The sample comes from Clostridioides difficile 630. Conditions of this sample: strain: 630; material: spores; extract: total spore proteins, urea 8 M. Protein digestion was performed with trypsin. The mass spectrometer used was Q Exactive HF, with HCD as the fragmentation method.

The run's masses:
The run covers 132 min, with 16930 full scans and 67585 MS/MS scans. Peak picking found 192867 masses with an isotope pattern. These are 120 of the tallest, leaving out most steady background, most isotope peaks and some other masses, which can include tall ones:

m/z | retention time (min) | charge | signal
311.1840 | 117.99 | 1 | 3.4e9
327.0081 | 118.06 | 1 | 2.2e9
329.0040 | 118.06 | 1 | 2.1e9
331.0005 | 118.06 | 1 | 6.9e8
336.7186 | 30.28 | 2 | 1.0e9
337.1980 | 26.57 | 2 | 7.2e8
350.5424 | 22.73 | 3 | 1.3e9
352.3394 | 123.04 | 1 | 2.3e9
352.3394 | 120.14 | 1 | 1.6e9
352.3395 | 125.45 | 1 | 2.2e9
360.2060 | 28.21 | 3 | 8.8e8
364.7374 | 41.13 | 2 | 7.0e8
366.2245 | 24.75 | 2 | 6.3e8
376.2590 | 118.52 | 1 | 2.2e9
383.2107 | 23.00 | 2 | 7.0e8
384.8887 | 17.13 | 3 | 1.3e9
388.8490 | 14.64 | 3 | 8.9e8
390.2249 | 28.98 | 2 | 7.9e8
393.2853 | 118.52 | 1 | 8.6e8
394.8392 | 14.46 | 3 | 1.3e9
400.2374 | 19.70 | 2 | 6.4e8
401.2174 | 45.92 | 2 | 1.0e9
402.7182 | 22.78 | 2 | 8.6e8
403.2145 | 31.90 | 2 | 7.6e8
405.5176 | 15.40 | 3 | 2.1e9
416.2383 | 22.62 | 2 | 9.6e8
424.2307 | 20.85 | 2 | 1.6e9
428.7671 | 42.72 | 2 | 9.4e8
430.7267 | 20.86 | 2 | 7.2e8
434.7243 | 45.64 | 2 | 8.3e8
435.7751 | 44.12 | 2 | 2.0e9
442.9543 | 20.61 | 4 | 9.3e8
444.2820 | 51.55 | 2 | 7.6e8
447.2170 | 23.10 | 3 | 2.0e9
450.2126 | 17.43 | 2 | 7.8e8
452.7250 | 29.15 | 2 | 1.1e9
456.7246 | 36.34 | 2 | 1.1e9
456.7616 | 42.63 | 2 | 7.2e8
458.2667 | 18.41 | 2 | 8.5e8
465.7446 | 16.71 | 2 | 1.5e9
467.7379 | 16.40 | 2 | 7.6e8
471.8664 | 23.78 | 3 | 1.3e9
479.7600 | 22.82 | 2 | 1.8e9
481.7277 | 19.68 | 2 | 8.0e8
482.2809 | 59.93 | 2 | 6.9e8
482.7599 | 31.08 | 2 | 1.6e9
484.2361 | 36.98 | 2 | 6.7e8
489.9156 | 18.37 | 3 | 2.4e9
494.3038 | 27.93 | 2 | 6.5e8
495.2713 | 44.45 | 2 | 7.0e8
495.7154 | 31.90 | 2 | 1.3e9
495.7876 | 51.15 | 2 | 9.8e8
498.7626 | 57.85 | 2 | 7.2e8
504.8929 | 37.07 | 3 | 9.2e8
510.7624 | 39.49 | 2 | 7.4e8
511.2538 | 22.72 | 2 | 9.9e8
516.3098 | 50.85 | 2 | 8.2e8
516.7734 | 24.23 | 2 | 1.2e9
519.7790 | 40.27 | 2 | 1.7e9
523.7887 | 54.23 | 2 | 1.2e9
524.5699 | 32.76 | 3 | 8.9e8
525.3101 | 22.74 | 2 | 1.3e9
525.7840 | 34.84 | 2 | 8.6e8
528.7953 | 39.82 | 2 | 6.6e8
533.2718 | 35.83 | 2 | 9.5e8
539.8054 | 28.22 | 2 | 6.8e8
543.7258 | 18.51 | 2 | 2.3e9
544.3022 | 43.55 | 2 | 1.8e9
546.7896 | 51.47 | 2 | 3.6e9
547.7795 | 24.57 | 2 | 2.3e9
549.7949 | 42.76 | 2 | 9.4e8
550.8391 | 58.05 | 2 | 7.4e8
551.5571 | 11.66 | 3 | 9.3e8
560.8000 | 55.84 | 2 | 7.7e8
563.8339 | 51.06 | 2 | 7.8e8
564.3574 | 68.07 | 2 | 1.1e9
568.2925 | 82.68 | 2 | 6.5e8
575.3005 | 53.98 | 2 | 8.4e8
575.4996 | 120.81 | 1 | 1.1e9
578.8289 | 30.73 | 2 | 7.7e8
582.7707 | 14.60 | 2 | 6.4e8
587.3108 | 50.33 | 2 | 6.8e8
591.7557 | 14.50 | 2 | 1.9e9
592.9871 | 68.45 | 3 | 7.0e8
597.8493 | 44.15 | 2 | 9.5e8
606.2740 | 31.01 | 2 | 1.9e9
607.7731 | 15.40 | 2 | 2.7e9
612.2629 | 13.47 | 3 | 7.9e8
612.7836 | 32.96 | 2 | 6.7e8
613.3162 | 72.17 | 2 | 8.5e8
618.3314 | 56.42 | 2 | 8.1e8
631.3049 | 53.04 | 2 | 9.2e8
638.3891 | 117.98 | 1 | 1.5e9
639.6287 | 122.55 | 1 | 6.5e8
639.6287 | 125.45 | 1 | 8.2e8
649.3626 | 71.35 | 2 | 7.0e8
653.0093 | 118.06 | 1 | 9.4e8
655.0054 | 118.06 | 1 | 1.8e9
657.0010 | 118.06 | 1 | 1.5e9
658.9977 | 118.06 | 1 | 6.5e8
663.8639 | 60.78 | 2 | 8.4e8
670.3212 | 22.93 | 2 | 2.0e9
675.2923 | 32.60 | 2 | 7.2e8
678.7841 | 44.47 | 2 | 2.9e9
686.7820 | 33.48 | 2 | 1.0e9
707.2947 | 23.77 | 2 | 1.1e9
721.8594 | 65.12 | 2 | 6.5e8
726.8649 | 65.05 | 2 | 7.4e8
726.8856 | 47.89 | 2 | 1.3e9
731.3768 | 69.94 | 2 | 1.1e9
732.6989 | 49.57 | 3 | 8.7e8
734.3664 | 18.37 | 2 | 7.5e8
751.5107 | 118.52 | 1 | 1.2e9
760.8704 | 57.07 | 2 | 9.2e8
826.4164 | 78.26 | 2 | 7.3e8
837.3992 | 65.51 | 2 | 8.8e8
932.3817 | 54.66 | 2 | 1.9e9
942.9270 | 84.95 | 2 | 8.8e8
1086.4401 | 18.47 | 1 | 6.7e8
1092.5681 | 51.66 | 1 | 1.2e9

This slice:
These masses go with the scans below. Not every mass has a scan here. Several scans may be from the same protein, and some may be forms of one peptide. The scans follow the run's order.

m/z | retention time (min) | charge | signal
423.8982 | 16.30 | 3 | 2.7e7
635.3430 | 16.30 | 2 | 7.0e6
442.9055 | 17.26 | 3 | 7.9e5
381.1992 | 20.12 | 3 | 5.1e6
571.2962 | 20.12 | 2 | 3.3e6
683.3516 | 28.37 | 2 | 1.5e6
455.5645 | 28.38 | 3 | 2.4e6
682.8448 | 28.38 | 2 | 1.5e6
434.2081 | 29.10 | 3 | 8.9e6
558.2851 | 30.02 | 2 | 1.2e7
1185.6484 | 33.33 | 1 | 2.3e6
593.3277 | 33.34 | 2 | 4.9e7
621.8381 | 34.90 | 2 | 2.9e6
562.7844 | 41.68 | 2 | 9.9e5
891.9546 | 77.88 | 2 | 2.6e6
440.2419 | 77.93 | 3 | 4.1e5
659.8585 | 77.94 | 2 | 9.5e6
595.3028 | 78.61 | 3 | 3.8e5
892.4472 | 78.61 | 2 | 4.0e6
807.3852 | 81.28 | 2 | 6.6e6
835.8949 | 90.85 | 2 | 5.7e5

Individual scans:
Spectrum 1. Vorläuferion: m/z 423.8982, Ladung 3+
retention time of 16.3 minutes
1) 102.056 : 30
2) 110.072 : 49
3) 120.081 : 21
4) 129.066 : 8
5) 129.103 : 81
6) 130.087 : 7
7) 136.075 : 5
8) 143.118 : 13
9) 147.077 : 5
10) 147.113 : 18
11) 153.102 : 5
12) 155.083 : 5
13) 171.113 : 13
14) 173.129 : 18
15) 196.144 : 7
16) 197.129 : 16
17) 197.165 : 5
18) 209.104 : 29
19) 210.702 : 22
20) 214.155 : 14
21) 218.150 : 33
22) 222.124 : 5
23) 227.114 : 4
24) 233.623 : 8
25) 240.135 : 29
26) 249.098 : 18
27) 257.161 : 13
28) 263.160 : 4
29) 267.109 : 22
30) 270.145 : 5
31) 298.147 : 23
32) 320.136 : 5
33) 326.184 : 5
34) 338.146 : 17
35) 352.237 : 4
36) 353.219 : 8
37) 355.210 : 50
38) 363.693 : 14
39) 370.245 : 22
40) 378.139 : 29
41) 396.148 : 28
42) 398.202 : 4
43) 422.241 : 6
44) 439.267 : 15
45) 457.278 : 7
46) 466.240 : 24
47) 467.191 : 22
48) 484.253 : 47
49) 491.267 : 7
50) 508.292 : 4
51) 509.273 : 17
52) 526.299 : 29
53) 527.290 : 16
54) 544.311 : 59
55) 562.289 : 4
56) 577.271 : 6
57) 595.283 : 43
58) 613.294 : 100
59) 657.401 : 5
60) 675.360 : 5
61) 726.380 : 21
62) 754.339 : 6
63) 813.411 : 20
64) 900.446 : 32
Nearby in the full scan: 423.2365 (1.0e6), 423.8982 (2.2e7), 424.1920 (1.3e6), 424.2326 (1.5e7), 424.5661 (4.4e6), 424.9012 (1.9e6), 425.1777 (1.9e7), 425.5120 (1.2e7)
Explained peaks: imm(E) at 102.056, imm(H) at 110.072, y1-H2O at 129.103, y1-NH3 at 130.087, y1 at 147.113, internal HA at 209.104, y2 at 218.150, y4-H2O++ at 233.623, b2-NH3 at 240.135, internal EH-H2O at 249.098, b2 at 257.161, internal EH at 267.109, y5-H2O++ at 298.147, internal EHA-H2O at 320.136, internal EHA at 338.146, b3-H2O at 352.237, b3-NH3 at 353.219, y3 at 355.210, y6++ at 363.693, b3 at 370.245, y7-H2O++ at 398.202, b4-H2O at 439.267, b4 at 457.278, y4-H2O at 466.240, internal EEHA at 467.191, y4 at 484.253, b5-H2O at 526.299, b5 at 544.311, b10++ at 562.289, y5-H2O at 595.283, y5 at 613.294, y6 at 726.380, y7 at 813.411, y8 at 900.446
Shortlist:
  KQISSLEEHAK (prob. 99%)
Source protein: Aspartate--tRNA ligase (aspS, Q183H4)

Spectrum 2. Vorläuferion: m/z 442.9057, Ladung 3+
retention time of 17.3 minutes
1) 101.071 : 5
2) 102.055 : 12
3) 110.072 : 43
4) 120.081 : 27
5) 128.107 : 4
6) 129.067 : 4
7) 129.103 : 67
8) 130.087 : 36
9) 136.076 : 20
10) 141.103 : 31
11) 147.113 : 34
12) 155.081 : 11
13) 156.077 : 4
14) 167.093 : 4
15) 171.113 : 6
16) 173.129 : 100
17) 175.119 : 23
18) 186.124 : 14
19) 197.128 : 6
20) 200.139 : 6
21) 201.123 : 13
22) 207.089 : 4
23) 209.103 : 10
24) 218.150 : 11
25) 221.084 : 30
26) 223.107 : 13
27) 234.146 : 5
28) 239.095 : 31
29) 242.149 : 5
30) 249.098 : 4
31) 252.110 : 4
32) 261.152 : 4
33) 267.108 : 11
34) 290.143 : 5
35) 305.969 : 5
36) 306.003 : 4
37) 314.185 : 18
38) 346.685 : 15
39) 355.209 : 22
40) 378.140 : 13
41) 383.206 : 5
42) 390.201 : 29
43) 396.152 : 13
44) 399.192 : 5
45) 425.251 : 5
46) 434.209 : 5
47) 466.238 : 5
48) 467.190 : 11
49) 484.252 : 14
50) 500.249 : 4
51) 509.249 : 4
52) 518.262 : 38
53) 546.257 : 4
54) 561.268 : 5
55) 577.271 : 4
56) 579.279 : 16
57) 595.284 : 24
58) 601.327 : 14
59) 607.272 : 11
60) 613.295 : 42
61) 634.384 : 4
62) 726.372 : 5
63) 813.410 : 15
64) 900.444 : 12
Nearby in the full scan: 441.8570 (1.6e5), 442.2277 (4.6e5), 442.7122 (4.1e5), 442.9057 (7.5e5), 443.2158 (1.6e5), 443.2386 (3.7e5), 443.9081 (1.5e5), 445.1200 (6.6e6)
Against scan 1, the neutral mass is about 57.02 Da heavier. Recurring here: that scan's y1, y2, y3, y4, y5, y6, y7 and y8. Shifted by that mass: that scan's b2 to 314.185, b5 to 601.327.
Explained peaks: imm(Q) at 101.071, imm(E) at 102.055, imm(H) at 110.072, y1-H2O at 129.103, y1-NH3 at 130.087, y1 at 147.113, b1 at 186.124, y2-H2O at 200.139, y2-NH3 at 201.123, y2 at 218.150, b2 at 314.185, y3 at 355.209, internal EEH-H2O at 378.140, internal EEH at 396.152, y4-H2O at 466.238, internal EEHA at 467.190, y4 at 484.252, y5-H2O at 595.284, b5 at 601.327, y5 at 613.295, y6 at 726.372, y7 at 813.410, y8 at 900.444
Shortlist:
  (+57.02)-KQISSLEEHAK (prob. 70%)
  K(+57.02)QISSLEEHAK (prob. 20%)
Positional isomers that this scan does not fully resolve.
Source protein: Aspartate--tRNA ligase (aspS, Q183H4)

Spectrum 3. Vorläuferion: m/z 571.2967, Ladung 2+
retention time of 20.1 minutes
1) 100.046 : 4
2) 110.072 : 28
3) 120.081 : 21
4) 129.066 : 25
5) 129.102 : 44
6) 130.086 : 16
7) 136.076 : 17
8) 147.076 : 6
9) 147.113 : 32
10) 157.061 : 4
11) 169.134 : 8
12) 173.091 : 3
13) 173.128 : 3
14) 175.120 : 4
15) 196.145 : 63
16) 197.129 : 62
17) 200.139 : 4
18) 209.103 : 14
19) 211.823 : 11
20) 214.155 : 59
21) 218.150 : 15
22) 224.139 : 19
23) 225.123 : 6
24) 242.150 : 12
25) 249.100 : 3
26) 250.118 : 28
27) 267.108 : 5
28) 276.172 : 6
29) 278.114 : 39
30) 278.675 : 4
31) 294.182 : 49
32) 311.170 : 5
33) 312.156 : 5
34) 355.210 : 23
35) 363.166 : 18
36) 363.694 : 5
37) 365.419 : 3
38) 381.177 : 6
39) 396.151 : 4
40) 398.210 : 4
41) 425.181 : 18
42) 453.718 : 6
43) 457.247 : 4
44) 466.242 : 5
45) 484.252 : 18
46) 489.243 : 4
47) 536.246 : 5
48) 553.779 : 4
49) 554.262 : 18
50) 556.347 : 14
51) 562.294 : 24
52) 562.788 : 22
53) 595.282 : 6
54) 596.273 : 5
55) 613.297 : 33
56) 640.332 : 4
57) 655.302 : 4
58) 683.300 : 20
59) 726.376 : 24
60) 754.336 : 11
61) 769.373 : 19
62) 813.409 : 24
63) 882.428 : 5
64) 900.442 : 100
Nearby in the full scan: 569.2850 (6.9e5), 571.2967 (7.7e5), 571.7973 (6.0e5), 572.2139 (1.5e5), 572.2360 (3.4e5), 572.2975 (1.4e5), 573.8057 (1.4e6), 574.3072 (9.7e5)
Compared with scan 1, the neutral mass is about 128.09 Da lighter. Recurring here: scan 1's y2, y3, y4, y5, y6, y6++, y7 and y8. Shifted by that mass: that scan's b3 to 242.150 (b2 here).
Explained peaks: imm(H) at 110.072, y1-H2O at 129.102, y1-NH3 at 130.086, y1 at 147.113, y2-H2O at 200.139, internal HA at 209.103, a2 at 214.155, y2 at 218.150, b2-H2O at 224.139, b2-NH3 at 225.123, b2 at 242.150, internal EH-H2O at 249.100, internal EH at 267.108, b3-H2O at 311.170, b3-NH3 at 312.156, y3 at 355.210, y6++ at 363.694, internal EEH at 396.151, b8-H2O++ at 453.718, y4-H2O at 466.242, y4 at 484.252, b9-H2O++ at 489.243, prec-H2O++ at 562.294, prec-NH3++ at 562.788, y5-H2O at 595.282, y5-NH3 at 596.273, y5 at 613.297, b6-H2O at 640.332, y6 at 726.376, b7-H2O at 769.373, y7 at 813.409, y8-H2O at 882.428, y8 at 900.442
Shortlist:
  QISSLEEHAK (prob. 99%)
Source protein: Aspartate--tRNA ligase (aspS, Q183H4)

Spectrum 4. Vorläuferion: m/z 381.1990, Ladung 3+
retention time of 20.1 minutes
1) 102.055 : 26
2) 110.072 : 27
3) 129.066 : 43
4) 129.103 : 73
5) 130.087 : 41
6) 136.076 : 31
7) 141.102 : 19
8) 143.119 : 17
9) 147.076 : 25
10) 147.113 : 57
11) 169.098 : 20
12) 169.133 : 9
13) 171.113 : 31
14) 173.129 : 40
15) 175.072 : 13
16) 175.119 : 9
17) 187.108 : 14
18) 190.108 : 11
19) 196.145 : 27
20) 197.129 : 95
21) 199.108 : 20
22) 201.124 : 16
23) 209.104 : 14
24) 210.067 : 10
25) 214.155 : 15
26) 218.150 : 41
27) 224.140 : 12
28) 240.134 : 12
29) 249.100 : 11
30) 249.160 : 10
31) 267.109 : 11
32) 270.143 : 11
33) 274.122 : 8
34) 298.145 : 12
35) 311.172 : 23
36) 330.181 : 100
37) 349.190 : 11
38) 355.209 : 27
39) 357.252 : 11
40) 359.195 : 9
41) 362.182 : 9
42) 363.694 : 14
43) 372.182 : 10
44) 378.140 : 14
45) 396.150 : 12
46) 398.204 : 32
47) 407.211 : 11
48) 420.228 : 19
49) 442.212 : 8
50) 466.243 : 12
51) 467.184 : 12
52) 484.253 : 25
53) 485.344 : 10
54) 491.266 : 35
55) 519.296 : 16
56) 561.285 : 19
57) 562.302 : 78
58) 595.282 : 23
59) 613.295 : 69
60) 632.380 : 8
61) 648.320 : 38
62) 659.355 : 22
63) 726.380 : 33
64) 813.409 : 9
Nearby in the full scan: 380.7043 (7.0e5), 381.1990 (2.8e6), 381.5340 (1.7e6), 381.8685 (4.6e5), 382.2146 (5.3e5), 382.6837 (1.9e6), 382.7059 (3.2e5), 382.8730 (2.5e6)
Same neutral mass as scan 3, in a different charge state and at about the same time. Recurring here: scan 3's y1, y2, y3, y4, y5, y6, y6++ and y7.
Explained peaks: imm(E) at 102.055, imm(H) at 110.072, y1-H2O at 129.103, y1-NH3 at 130.087, y1 at 147.113, y2-NH3 at 201.124, a2 at 214.155, y2 at 218.150, b2-H2O at 224.140, y5-H2O++ at 298.145, b3-H2O at 311.172, y3 at 355.209, y6++ at 363.694, internal EEH-H2O at 378.140, internal EEH at 396.150, b4-H2O at 398.204, y7++ at 407.211, y8-NH3++ at 442.212, y4-H2O at 466.243, y4 at 484.253, y5-H2O at 595.282, y5 at 613.295, y6 at 726.380, y7 at 813.409
Shortlist:
  QISSLEEHAK (prob. 99%)
Source protein: Aspartate--tRNA ligase (aspS, Q183H4)

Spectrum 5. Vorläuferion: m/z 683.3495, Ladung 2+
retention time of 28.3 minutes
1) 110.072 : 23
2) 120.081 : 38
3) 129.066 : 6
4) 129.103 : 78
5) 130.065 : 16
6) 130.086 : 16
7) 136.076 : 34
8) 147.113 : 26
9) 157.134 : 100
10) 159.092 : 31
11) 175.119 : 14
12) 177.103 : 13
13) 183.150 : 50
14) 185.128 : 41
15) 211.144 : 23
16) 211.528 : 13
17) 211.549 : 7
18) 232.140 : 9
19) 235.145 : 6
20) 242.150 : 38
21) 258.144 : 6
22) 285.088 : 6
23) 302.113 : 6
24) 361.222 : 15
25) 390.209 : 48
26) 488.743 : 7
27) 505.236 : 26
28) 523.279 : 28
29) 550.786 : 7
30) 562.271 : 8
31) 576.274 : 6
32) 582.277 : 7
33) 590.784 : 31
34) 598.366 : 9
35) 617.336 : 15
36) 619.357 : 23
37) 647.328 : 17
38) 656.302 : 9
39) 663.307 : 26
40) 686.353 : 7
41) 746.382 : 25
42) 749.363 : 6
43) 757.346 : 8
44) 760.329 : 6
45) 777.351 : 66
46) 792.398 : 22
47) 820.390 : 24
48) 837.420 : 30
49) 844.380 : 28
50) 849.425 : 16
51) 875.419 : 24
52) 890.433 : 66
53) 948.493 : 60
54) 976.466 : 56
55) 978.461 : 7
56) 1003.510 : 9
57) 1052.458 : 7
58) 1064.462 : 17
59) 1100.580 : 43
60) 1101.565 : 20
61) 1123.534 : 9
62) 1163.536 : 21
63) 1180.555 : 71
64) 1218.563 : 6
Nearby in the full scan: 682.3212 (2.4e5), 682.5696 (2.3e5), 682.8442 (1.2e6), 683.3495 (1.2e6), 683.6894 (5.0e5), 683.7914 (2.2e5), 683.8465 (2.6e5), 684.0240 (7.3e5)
Explained peaks: imm(F) at 120.081, y1-H2O at 129.103, y1-NH3 at 130.086, y1 at 147.113, a2 at 157.134, b2 at 185.128, b3 at 242.150, y2-H2O at 258.144, y8++ at 488.743, y9++ at 562.271, y10-NH3++ at 582.277, y10++ at 590.784, y5 at 617.336, y11++ at 647.328, y6 at 746.382, y7 at 875.419, y8 at 976.466, y9 at 1123.534, y10-NH3 at 1163.536, y10 at 1180.555, b11 at 1218.563
Shortlist:
  ALGFTEERANEK isolated at M+1 (prob. 90%)
Source protein: Aspartate--tRNA ligase (aspS, Q183H4)

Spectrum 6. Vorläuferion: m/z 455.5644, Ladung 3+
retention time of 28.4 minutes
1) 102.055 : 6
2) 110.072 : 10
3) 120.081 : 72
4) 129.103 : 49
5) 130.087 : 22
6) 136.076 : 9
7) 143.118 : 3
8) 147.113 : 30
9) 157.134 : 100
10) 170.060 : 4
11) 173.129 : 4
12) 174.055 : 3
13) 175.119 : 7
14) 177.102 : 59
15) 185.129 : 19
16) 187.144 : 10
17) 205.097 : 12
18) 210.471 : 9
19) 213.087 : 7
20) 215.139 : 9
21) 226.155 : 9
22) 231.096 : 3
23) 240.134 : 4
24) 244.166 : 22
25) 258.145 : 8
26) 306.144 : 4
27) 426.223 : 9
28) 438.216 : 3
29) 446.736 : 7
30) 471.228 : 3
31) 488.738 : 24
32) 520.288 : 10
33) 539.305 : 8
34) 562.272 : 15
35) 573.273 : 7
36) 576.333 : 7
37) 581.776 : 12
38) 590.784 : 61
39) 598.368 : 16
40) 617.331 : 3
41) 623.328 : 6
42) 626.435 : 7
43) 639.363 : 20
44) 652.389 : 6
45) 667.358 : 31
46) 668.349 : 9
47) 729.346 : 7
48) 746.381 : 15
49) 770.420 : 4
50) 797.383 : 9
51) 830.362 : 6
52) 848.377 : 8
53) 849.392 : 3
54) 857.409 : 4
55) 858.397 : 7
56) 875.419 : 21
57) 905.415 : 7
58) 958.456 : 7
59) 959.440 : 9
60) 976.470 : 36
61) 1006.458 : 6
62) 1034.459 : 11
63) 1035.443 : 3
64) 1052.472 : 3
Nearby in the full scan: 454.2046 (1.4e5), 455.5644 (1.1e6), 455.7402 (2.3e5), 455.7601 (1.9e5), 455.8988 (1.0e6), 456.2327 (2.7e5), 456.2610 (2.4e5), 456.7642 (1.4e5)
Explained peaks: imm(E) at 102.055, imm(F) at 120.081, y1-H2O at 129.103, y1-NH3 at 130.087, y1 at 147.113, a2 at 157.134, internal GF-CO at 177.102, b2 at 185.129, internal GF at 205.097, internal TE-H2O at 213.087, internal TE at 231.096, y2-H2O at 258.145, internal GFT at 306.144, y7++ at 438.216, internal ERAN at 471.228, y8++ at 488.738, y9++ at 562.272, y10-H2O++ at 581.776, y10++ at 590.784, y5 at 617.331, y6-NH3 at 729.346, y6 at 746.381, y7-H2O at 857.409, y7-NH3 at 858.397, y7 at 875.419, b9-NH3 at 958.456, y8-NH3 at 959.440, y8 at 976.470
Shortlist:
  ALGFTEERANEK (prob. 99%)
Source protein: Aspartate--tRNA ligase (aspS, Q183H4)

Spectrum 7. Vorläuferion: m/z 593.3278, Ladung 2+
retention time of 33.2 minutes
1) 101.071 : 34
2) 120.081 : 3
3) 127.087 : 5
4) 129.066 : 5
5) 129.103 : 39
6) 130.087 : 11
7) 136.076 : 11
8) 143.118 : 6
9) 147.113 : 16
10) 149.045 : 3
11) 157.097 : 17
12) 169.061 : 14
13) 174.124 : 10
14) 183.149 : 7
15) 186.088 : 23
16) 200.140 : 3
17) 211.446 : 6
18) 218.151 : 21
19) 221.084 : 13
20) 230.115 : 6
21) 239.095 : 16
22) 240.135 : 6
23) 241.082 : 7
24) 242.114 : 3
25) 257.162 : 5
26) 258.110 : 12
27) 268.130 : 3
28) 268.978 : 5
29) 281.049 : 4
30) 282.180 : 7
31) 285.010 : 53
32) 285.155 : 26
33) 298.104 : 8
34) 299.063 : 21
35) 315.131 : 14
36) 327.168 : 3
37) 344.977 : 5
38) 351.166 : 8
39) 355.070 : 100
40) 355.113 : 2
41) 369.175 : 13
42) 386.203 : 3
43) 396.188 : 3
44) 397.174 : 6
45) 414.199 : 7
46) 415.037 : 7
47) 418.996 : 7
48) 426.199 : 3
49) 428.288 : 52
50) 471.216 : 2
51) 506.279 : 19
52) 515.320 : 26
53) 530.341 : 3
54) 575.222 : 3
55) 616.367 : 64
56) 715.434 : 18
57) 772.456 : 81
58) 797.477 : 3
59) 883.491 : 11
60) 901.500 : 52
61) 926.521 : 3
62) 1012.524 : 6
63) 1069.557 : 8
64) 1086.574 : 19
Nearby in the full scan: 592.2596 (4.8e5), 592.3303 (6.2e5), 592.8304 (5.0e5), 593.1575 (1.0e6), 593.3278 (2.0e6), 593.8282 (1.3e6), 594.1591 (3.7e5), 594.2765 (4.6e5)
Explained peaks: imm(Q) at 101.071, a2 at 129.103, y1-NH3 at 130.087, y1 at 147.113, b2 at 157.097, internal GQ at 186.088, y2-H2O at 200.140, y2 at 218.151, internal QE-CO at 230.115, a3 at 257.162, internal QE at 258.110, b3-NH3 at 268.130, internal PIA at 282.180, b3 at 285.155, internal GQE at 315.131, a4 at 386.203, b4-H2O at 396.188, b4-NH3 at 397.174, b4 at 414.199, y4 at 428.288, b5 at 471.216, y10-H2O++ at 506.279, y5 at 515.320, y6 at 616.367, y7 at 715.434, y8 at 772.456, y9-H2O at 883.491, y9 at 901.500, y10-NH3 at 1012.524, y11-NH3 at 1069.557, y11 at 1086.574
Shortlist:
  VGQEGVTSPIAK (prob. 99%)
Source protein: Aspartate--tRNA ligase (aspS, Q183H4)

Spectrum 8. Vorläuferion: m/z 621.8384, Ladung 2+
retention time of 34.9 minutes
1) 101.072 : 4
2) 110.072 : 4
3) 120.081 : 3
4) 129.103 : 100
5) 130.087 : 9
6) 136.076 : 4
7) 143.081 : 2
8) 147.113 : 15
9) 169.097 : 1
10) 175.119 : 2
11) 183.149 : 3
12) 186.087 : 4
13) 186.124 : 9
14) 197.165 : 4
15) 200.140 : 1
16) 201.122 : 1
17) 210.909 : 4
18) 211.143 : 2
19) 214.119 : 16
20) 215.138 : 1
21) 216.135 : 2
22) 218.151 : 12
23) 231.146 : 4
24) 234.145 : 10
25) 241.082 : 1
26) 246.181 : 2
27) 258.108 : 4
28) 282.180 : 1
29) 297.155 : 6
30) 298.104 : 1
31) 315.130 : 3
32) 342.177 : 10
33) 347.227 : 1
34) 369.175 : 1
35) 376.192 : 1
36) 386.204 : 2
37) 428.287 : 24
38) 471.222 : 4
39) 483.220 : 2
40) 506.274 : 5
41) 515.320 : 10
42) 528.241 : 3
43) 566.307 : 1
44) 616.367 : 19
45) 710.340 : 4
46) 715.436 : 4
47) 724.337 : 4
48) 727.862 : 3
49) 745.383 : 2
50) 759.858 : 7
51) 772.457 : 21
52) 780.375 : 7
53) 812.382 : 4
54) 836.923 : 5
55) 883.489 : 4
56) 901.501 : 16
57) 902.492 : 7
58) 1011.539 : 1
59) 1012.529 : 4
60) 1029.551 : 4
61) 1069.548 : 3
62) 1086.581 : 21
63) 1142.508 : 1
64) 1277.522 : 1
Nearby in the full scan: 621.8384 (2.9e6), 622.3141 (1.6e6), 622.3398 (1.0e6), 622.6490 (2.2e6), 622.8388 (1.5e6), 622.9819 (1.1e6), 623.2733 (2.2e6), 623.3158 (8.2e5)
Compared with scan 7, the neutral mass is about 57.02 Da heavier. The peaks in common include scan 7's y2, y4, y5, y6, y7, y8, y9 and y11. Shifted by that mass: scan 7's b2 to 214.119, b3 to 342.177, b4 to 471.222, b5 to 528.241.
Explained peaks: imm(Q) at 101.072, a1 at 129.103, y1-NH3 at 130.087, y1 at 147.113, internal PI-CO at 183.149, internal GQ at 186.087, a2 at 186.124, y2-H2O at 200.140, y2-NH3 at 201.122, internal PI at 211.143, b2 at 214.119, y2 at 218.151, internal QE at 258.108, internal PIA at 282.180, internal GQE at 315.130, b3 at 342.177, y4 at 428.287, b4 at 471.222, y10-H2O++ at 506.274, y5 at 515.320, b5 at 528.241, y6 at 616.367, y7 at 715.436, y8 at 772.457, y9-H2O at 883.489, y9 at 901.501, y10-H2O at 1011.539, y10-NH3 at 1012.529, y10 at 1029.551, y11-NH3 at 1069.548, y11 at 1086.581
Shortlist:
  (+57.02)-VGQEGVTSPIAK (prob. 80%)
  something unlisted (prob. 20%)
Source protein: Aspartate--tRNA ligase (aspS, Q183H4), if the peptide is right

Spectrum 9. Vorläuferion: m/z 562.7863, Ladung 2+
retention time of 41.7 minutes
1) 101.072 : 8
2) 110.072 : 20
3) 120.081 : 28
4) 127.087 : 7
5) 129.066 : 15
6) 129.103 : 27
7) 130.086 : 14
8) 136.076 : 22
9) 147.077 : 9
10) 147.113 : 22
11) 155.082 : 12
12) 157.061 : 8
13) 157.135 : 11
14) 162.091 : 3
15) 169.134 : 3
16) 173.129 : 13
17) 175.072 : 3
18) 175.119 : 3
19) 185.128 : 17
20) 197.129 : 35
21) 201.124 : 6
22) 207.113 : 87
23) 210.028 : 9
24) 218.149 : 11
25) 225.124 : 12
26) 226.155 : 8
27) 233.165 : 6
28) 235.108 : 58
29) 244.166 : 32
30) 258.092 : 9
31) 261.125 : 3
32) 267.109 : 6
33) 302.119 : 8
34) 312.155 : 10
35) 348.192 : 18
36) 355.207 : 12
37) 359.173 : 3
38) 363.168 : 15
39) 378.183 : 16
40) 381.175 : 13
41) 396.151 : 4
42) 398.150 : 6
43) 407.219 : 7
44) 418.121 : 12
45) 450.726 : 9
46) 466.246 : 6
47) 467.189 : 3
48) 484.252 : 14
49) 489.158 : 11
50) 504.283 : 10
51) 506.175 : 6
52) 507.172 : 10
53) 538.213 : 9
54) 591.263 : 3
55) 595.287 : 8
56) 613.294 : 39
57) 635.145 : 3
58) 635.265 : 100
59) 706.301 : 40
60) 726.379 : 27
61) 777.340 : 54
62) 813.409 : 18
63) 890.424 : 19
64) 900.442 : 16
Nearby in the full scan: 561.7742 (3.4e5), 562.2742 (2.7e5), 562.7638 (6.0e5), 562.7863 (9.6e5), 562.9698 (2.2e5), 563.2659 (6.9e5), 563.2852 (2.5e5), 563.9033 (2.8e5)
Relative to scan 4, this peptide measures about 17.02 Da lighter. The peaks in common include scan 4's y1, y2, y3, y4, y5, y6 and y7.
Explained peaks: imm(Q) at 101.072, imm(H) at 110.072, y1-H2O at 129.103, y1-NH3 at 130.086, y1 at 147.113, a2 at 197.129, y2-NH3 at 201.124, b2-H2O at 207.113, y2 at 218.149, b2 at 225.124, b3 at 312.155, y3 at 355.207, b4-H2O at 381.175, internal EEH at 396.151, y8++ at 450.726, y4-H2O at 466.246, internal EEHA at 467.189, y4 at 484.252, y5-H2O at 595.287, y5 at 613.294, y6 at 726.379, y7 at 813.409, y8 at 900.442
Shortlist:
  (-17.03)-QISSLEEHAK (prob. 90%)
Source protein: Aspartate--tRNA ligase (aspS, Q183H4)

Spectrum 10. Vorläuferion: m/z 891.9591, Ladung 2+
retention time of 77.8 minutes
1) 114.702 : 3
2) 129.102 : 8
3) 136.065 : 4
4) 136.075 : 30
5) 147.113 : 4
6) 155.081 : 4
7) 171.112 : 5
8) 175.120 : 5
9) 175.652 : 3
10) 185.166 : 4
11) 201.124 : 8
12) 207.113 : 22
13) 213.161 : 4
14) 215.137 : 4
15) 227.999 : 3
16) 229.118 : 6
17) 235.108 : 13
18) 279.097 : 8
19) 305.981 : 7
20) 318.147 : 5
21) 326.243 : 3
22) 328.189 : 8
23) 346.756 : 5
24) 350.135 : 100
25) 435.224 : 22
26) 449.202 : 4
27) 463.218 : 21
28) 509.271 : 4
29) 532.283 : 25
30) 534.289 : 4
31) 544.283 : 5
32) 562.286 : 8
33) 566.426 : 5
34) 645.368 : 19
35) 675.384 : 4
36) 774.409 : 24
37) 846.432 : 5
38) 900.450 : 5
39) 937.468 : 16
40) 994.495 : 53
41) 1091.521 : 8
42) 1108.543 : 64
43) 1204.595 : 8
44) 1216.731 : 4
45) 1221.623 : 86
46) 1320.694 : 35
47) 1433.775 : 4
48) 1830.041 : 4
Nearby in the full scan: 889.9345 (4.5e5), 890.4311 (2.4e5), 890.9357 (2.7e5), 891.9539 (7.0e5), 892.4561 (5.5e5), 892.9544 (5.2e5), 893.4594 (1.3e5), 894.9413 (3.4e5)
Explained peaks: imm(Y) at 136.075, internal IG at 171.112, y1 at 175.120, internal IV-CO at 185.166, internal DI-CO at 201.124, a2 at 207.113, internal IV at 213.161, internal DI at 229.118, b2 at 235.108, internal YD at 279.097, internal IVL at 326.243, internal DIV at 328.189, b3 at 350.135, a4 at 435.224, b4 at 463.218, y6 at 532.283, a5 at 534.289, b5-H2O at 544.283, b5 at 562.286, y7 at 645.368, y8 at 774.409, b8 at 846.432, y9 at 937.468, y10 at 994.495, y11-NH3 at 1091.521, y11 at 1108.543, y12-NH3 at 1204.595, y12 at 1221.623, y13 at 1320.694, y14 at 1433.775
Shortlist:
  AYDIVLNGYEIGGGSVR (prob. 90%)
Source protein: Aspartate--tRNA ligase (aspS, Q183H4)

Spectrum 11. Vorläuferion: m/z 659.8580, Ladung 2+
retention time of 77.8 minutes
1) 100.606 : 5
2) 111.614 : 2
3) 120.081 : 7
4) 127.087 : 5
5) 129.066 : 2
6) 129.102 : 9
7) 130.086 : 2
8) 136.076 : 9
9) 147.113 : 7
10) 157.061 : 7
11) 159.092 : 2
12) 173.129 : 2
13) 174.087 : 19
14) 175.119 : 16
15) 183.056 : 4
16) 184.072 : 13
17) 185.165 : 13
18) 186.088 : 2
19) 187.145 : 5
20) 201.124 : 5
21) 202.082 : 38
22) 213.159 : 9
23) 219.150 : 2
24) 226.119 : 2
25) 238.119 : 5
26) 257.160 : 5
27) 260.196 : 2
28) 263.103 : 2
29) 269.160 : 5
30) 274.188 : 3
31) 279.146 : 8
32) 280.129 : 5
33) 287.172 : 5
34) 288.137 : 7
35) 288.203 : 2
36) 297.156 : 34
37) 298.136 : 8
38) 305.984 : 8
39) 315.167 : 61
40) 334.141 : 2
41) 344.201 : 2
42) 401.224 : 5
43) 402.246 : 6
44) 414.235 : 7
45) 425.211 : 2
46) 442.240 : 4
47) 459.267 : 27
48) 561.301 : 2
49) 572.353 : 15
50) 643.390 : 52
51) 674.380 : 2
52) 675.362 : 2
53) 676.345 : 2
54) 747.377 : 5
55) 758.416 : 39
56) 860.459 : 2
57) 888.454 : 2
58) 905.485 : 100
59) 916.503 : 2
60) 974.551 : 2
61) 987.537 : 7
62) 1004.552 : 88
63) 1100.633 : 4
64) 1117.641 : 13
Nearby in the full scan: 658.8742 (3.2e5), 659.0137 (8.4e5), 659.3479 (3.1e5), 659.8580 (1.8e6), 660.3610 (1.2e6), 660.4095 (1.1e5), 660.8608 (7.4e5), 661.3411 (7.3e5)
Explained peaks: imm(F) at 120.081, internal SI-CO at 173.129, a2 at 174.087, y1 at 175.119, b2-H2O at 184.072, internal IV-CO at 185.165, internal GQ at 186.088, internal SI at 201.124, b2 at 202.082, internal IV at 213.159, y2-NH3 at 257.160, internal FD at 263.103, y2 at 274.188, a3 at 287.172, b3-H2O at 297.156, b3-NH3 at 298.136, b3 at 315.167, internal FDA at 334.141, y3 at 402.246, b4 at 414.235, y4-NH3 at 442.240, y4 at 459.267, b5 at 561.301, y5 at 572.353, y6 at 643.390, b7 at 747.377, y7 at 758.416, b8 at 860.459, y8-NH3 at 888.454, y8 at 905.485, y9-NH3 at 987.537, y9 at 1004.552, y10 at 1117.641
Shortlist:
  NSIVFDALGQVR (prob. 99%)
Source protein: Aspartate--tRNA ligase (aspS, Q183H4)

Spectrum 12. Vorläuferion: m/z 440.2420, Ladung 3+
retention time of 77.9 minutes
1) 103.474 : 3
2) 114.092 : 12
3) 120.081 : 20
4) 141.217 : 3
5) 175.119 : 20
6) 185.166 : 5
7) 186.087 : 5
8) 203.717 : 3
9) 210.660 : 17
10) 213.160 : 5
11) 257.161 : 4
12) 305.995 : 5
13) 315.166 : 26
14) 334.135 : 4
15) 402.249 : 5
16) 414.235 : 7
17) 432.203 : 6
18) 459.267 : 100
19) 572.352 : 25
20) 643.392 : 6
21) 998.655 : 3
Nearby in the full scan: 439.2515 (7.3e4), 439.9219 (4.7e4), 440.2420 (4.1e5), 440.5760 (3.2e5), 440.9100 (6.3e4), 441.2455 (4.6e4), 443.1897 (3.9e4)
Same neutral mass as scan 11, in a different charge state and at about the same time. The peaks in common include that scan's b3, b4, y1, y3, y4, y5 and y6.
Explained peaks: imm(F) at 120.081, y1 at 175.119, internal IV-CO at 185.166, internal GQ at 186.087, internal IV at 213.160, y2-NH3 at 257.161, b3 at 315.166, y3 at 402.249, b4 at 414.235, y4 at 459.267, y5 at 572.352, y6 at 643.392
Shortlist:
  NSIVFDALGQVR (prob. 99%)
Source protein: Aspartate--tRNA ligase (aspS, Q183H4)

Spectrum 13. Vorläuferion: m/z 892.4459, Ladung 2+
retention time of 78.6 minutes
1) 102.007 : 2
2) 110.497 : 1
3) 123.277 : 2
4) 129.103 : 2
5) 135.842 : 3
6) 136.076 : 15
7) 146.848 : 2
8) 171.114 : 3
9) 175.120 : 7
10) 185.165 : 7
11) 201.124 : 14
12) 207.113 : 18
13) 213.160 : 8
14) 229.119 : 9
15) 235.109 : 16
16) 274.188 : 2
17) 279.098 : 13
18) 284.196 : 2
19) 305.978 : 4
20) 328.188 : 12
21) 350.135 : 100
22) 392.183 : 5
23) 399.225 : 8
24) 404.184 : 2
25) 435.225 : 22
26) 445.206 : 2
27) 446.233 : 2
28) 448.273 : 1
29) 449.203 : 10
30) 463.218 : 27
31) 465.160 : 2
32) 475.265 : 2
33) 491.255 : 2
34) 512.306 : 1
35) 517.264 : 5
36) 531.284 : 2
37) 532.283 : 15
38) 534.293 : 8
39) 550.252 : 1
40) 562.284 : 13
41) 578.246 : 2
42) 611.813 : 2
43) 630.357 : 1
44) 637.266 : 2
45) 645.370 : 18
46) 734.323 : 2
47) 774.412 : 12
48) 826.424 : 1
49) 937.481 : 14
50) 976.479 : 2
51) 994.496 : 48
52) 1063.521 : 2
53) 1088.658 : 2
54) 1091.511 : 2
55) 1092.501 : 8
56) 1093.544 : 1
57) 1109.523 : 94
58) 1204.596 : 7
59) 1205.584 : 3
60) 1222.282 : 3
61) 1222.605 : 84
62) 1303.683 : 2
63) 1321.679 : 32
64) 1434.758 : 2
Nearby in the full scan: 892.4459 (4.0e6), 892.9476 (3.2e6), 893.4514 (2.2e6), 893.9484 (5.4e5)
Against scan 10, this peptide measures about 0.97 Da heavier. Recurring here: scan 10's b4, b5, y1, y6, y7, y8, y9 and y10. Moved by the same mass: that scan's y11 to 1109.523, y12 to 1222.605, y13 to 1321.679, y14 to 1434.758.
Explained peaks: imm(Y) at 136.076, internal IG at 171.114, y1 at 175.120, internal IV-CO at 185.165, internal DI-CO at 201.124, a2 at 207.113, internal IV at 213.160, internal DI at 229.119, b2 at 235.109, y2 at 274.188, internal YD at 279.098, internal DIV at 328.188, b3 at 350.135, internal YDI at 392.183, a4 at 435.225, b4-H2O at 445.206, internal LN(+0.98)GY at 449.203, b4 at 463.218, internal N(+0.98)GYE at 465.160, y5 at 475.265, internal YDIV at 491.255, y6 at 532.283, a5 at 534.293, b5 at 562.284, y12++ at 611.813, y7 at 645.370, y8 at 774.412, y9 at 937.481, y10-H2O at 976.479, y10 at 994.496, y11-H2O at 1091.511, y11-NH3 at 1092.501, y11 at 1109.523, y12-H2O at 1204.596, y12-NH3 at 1205.584, y12 at 1222.605, y13-H2O at 1303.683, y13 at 1321.679, y14 at 1434.758
Shortlist:
  AYDIVLN(+0.98)GYEIGGGSVR (prob. 99%)
Source protein: Aspartate--tRNA ligase (aspS, Q183H4)

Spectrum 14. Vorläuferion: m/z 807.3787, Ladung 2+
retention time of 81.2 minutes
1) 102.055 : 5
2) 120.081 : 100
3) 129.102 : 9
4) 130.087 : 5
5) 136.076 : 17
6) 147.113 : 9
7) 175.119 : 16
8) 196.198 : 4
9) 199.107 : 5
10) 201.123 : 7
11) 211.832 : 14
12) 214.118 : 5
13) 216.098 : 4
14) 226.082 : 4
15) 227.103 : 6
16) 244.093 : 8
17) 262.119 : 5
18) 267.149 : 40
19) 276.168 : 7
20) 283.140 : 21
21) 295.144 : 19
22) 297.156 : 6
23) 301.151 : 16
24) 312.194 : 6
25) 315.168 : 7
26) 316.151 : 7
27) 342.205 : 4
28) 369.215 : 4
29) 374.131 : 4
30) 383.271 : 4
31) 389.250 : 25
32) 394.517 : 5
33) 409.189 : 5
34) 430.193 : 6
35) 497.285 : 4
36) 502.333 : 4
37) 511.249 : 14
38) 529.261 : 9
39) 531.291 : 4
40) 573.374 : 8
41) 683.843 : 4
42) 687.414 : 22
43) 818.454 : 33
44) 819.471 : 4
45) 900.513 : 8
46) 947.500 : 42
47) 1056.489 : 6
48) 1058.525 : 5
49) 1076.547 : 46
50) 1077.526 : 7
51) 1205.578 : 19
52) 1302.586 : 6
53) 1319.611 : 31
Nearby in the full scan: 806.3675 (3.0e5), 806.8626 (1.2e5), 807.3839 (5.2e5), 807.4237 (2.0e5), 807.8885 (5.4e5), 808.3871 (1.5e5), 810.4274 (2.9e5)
Explained peaks: imm(E) at 102.055, imm(F) at 120.081, y1 at 175.119, internal NE-CO at 216.098, internal NE-H2O at 226.082, internal NE at 244.093, internal FN at 262.119, a2 at 267.149, y2 at 276.168, b2 at 295.144, y3 at 389.250, b3 at 409.189, y4 at 502.333, y5 at 573.374, y6 at 687.414, y7 at 818.454, y8 at 947.500, y9-H2O at 1058.525, y9 at 1076.547, y10 at 1205.578, y11-NH3 at 1302.586, y11 at 1319.611
Shortlist:
  FFNEEEMNAILTR (prob. 90%)
Source protein: Aspartate--tRNA ligase (aspS, Q183H4)

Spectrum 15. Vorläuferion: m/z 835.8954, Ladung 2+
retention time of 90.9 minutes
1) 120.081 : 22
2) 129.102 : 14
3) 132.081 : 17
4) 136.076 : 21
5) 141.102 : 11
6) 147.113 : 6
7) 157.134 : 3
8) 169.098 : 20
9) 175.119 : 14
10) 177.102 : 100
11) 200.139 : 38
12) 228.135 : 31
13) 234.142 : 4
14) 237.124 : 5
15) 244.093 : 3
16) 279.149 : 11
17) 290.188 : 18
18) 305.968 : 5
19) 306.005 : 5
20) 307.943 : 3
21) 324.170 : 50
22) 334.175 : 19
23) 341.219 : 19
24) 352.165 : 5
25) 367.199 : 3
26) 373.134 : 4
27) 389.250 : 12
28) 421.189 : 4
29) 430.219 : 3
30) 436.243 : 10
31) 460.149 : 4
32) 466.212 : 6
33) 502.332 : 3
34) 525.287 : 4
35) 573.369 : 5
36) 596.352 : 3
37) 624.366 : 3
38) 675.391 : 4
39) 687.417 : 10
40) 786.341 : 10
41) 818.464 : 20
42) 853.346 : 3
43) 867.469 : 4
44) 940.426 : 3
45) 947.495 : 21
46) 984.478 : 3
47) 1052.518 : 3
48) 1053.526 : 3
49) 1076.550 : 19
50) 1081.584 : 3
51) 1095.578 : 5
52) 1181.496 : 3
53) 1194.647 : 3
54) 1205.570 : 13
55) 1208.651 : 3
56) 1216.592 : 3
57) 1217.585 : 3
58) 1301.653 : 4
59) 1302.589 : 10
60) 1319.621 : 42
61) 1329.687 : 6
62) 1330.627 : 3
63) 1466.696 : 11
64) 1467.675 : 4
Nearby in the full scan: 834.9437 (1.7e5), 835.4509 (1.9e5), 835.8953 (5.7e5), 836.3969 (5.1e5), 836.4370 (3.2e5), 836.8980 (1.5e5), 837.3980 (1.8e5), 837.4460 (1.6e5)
Compared with scan 14, the neutral mass is about 57.03 Da heavier. Recurring here: that scan's y4, y5, y6, y7, y8, y9, y10 and y11. Moved by the same mass: scan 14's b3 to 466.212.
Explained peaks: imm(F) at 120.081, y1 at 175.119, a1 at 177.102, internal NE at 244.093, a2 at 324.170, b2 at 352.165, internal NEE at 373.134, y3 at 389.250, b3 at 466.212, y4 at 502.332, y5 at 573.369, y6 at 687.417, y7 at 818.464, b6 at 853.346, y8 at 947.495, y9 at 1076.550, y10 at 1205.570, y11-NH3 at 1302.589, y11 at 1319.621, y12 at 1466.696
Shortlist:
  (+57.02)-FFNEEEMNAILTR (prob. 85%)
  something unlisted (prob. 15%)
Source protein: Aspartate--tRNA ligase (aspS, Q183H4)

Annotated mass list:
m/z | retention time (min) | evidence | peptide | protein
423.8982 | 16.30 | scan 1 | KQISSLEEHAK | aspS
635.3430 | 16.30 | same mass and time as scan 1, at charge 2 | KQISSLEEHAK | aspS
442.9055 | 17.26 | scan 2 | (+57.02)-KQISSLEEHAK (site uncertain) | aspS
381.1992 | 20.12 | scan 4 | QISSLEEHAK | aspS
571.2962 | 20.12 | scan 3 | QISSLEEHAK | aspS
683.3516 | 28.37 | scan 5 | ALGFTEERANEK isolated at M+1 | aspS
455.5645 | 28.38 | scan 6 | ALGFTEERANEK | aspS
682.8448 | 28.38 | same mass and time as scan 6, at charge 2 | ALGFTEERANEK | aspS
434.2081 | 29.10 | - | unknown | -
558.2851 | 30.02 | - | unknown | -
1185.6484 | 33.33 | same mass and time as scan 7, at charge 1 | VGQEGVTSPIAK | aspS
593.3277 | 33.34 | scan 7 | VGQEGVTSPIAK | aspS
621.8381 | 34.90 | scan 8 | (+57.02)-VGQEGVTSPIAK (uncertain) | aspS, if the peptide is right
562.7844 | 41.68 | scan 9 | (-17.03)-QISSLEEHAK | aspS
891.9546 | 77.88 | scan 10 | AYDIVLNGYEIGGGSVR | aspS
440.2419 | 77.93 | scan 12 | NSIVFDALGQVR | aspS
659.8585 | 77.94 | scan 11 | NSIVFDALGQVR | aspS
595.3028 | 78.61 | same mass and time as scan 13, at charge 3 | AYDIVLN(+0.98)GYEIGGGSVR | aspS
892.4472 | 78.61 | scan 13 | AYDIVLN(+0.98)GYEIGGGSVR | aspS
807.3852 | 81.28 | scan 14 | FFNEEEMNAILTR | aspS
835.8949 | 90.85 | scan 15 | (+57.02)-FFNEEEMNAILTR | aspS

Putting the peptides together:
- Scans 1, 2, 3, 4, 5, 6, 7, 9, 10, 11, 12, 13, 14 and 15: 7 peptides of Aspartate--tRNA ligase (aspS, Q183H4). These scans cover residues 341-351, 363-387, 403-414, 479-495 and 508-519 of its 595 residues. Scan 8 may belong here too.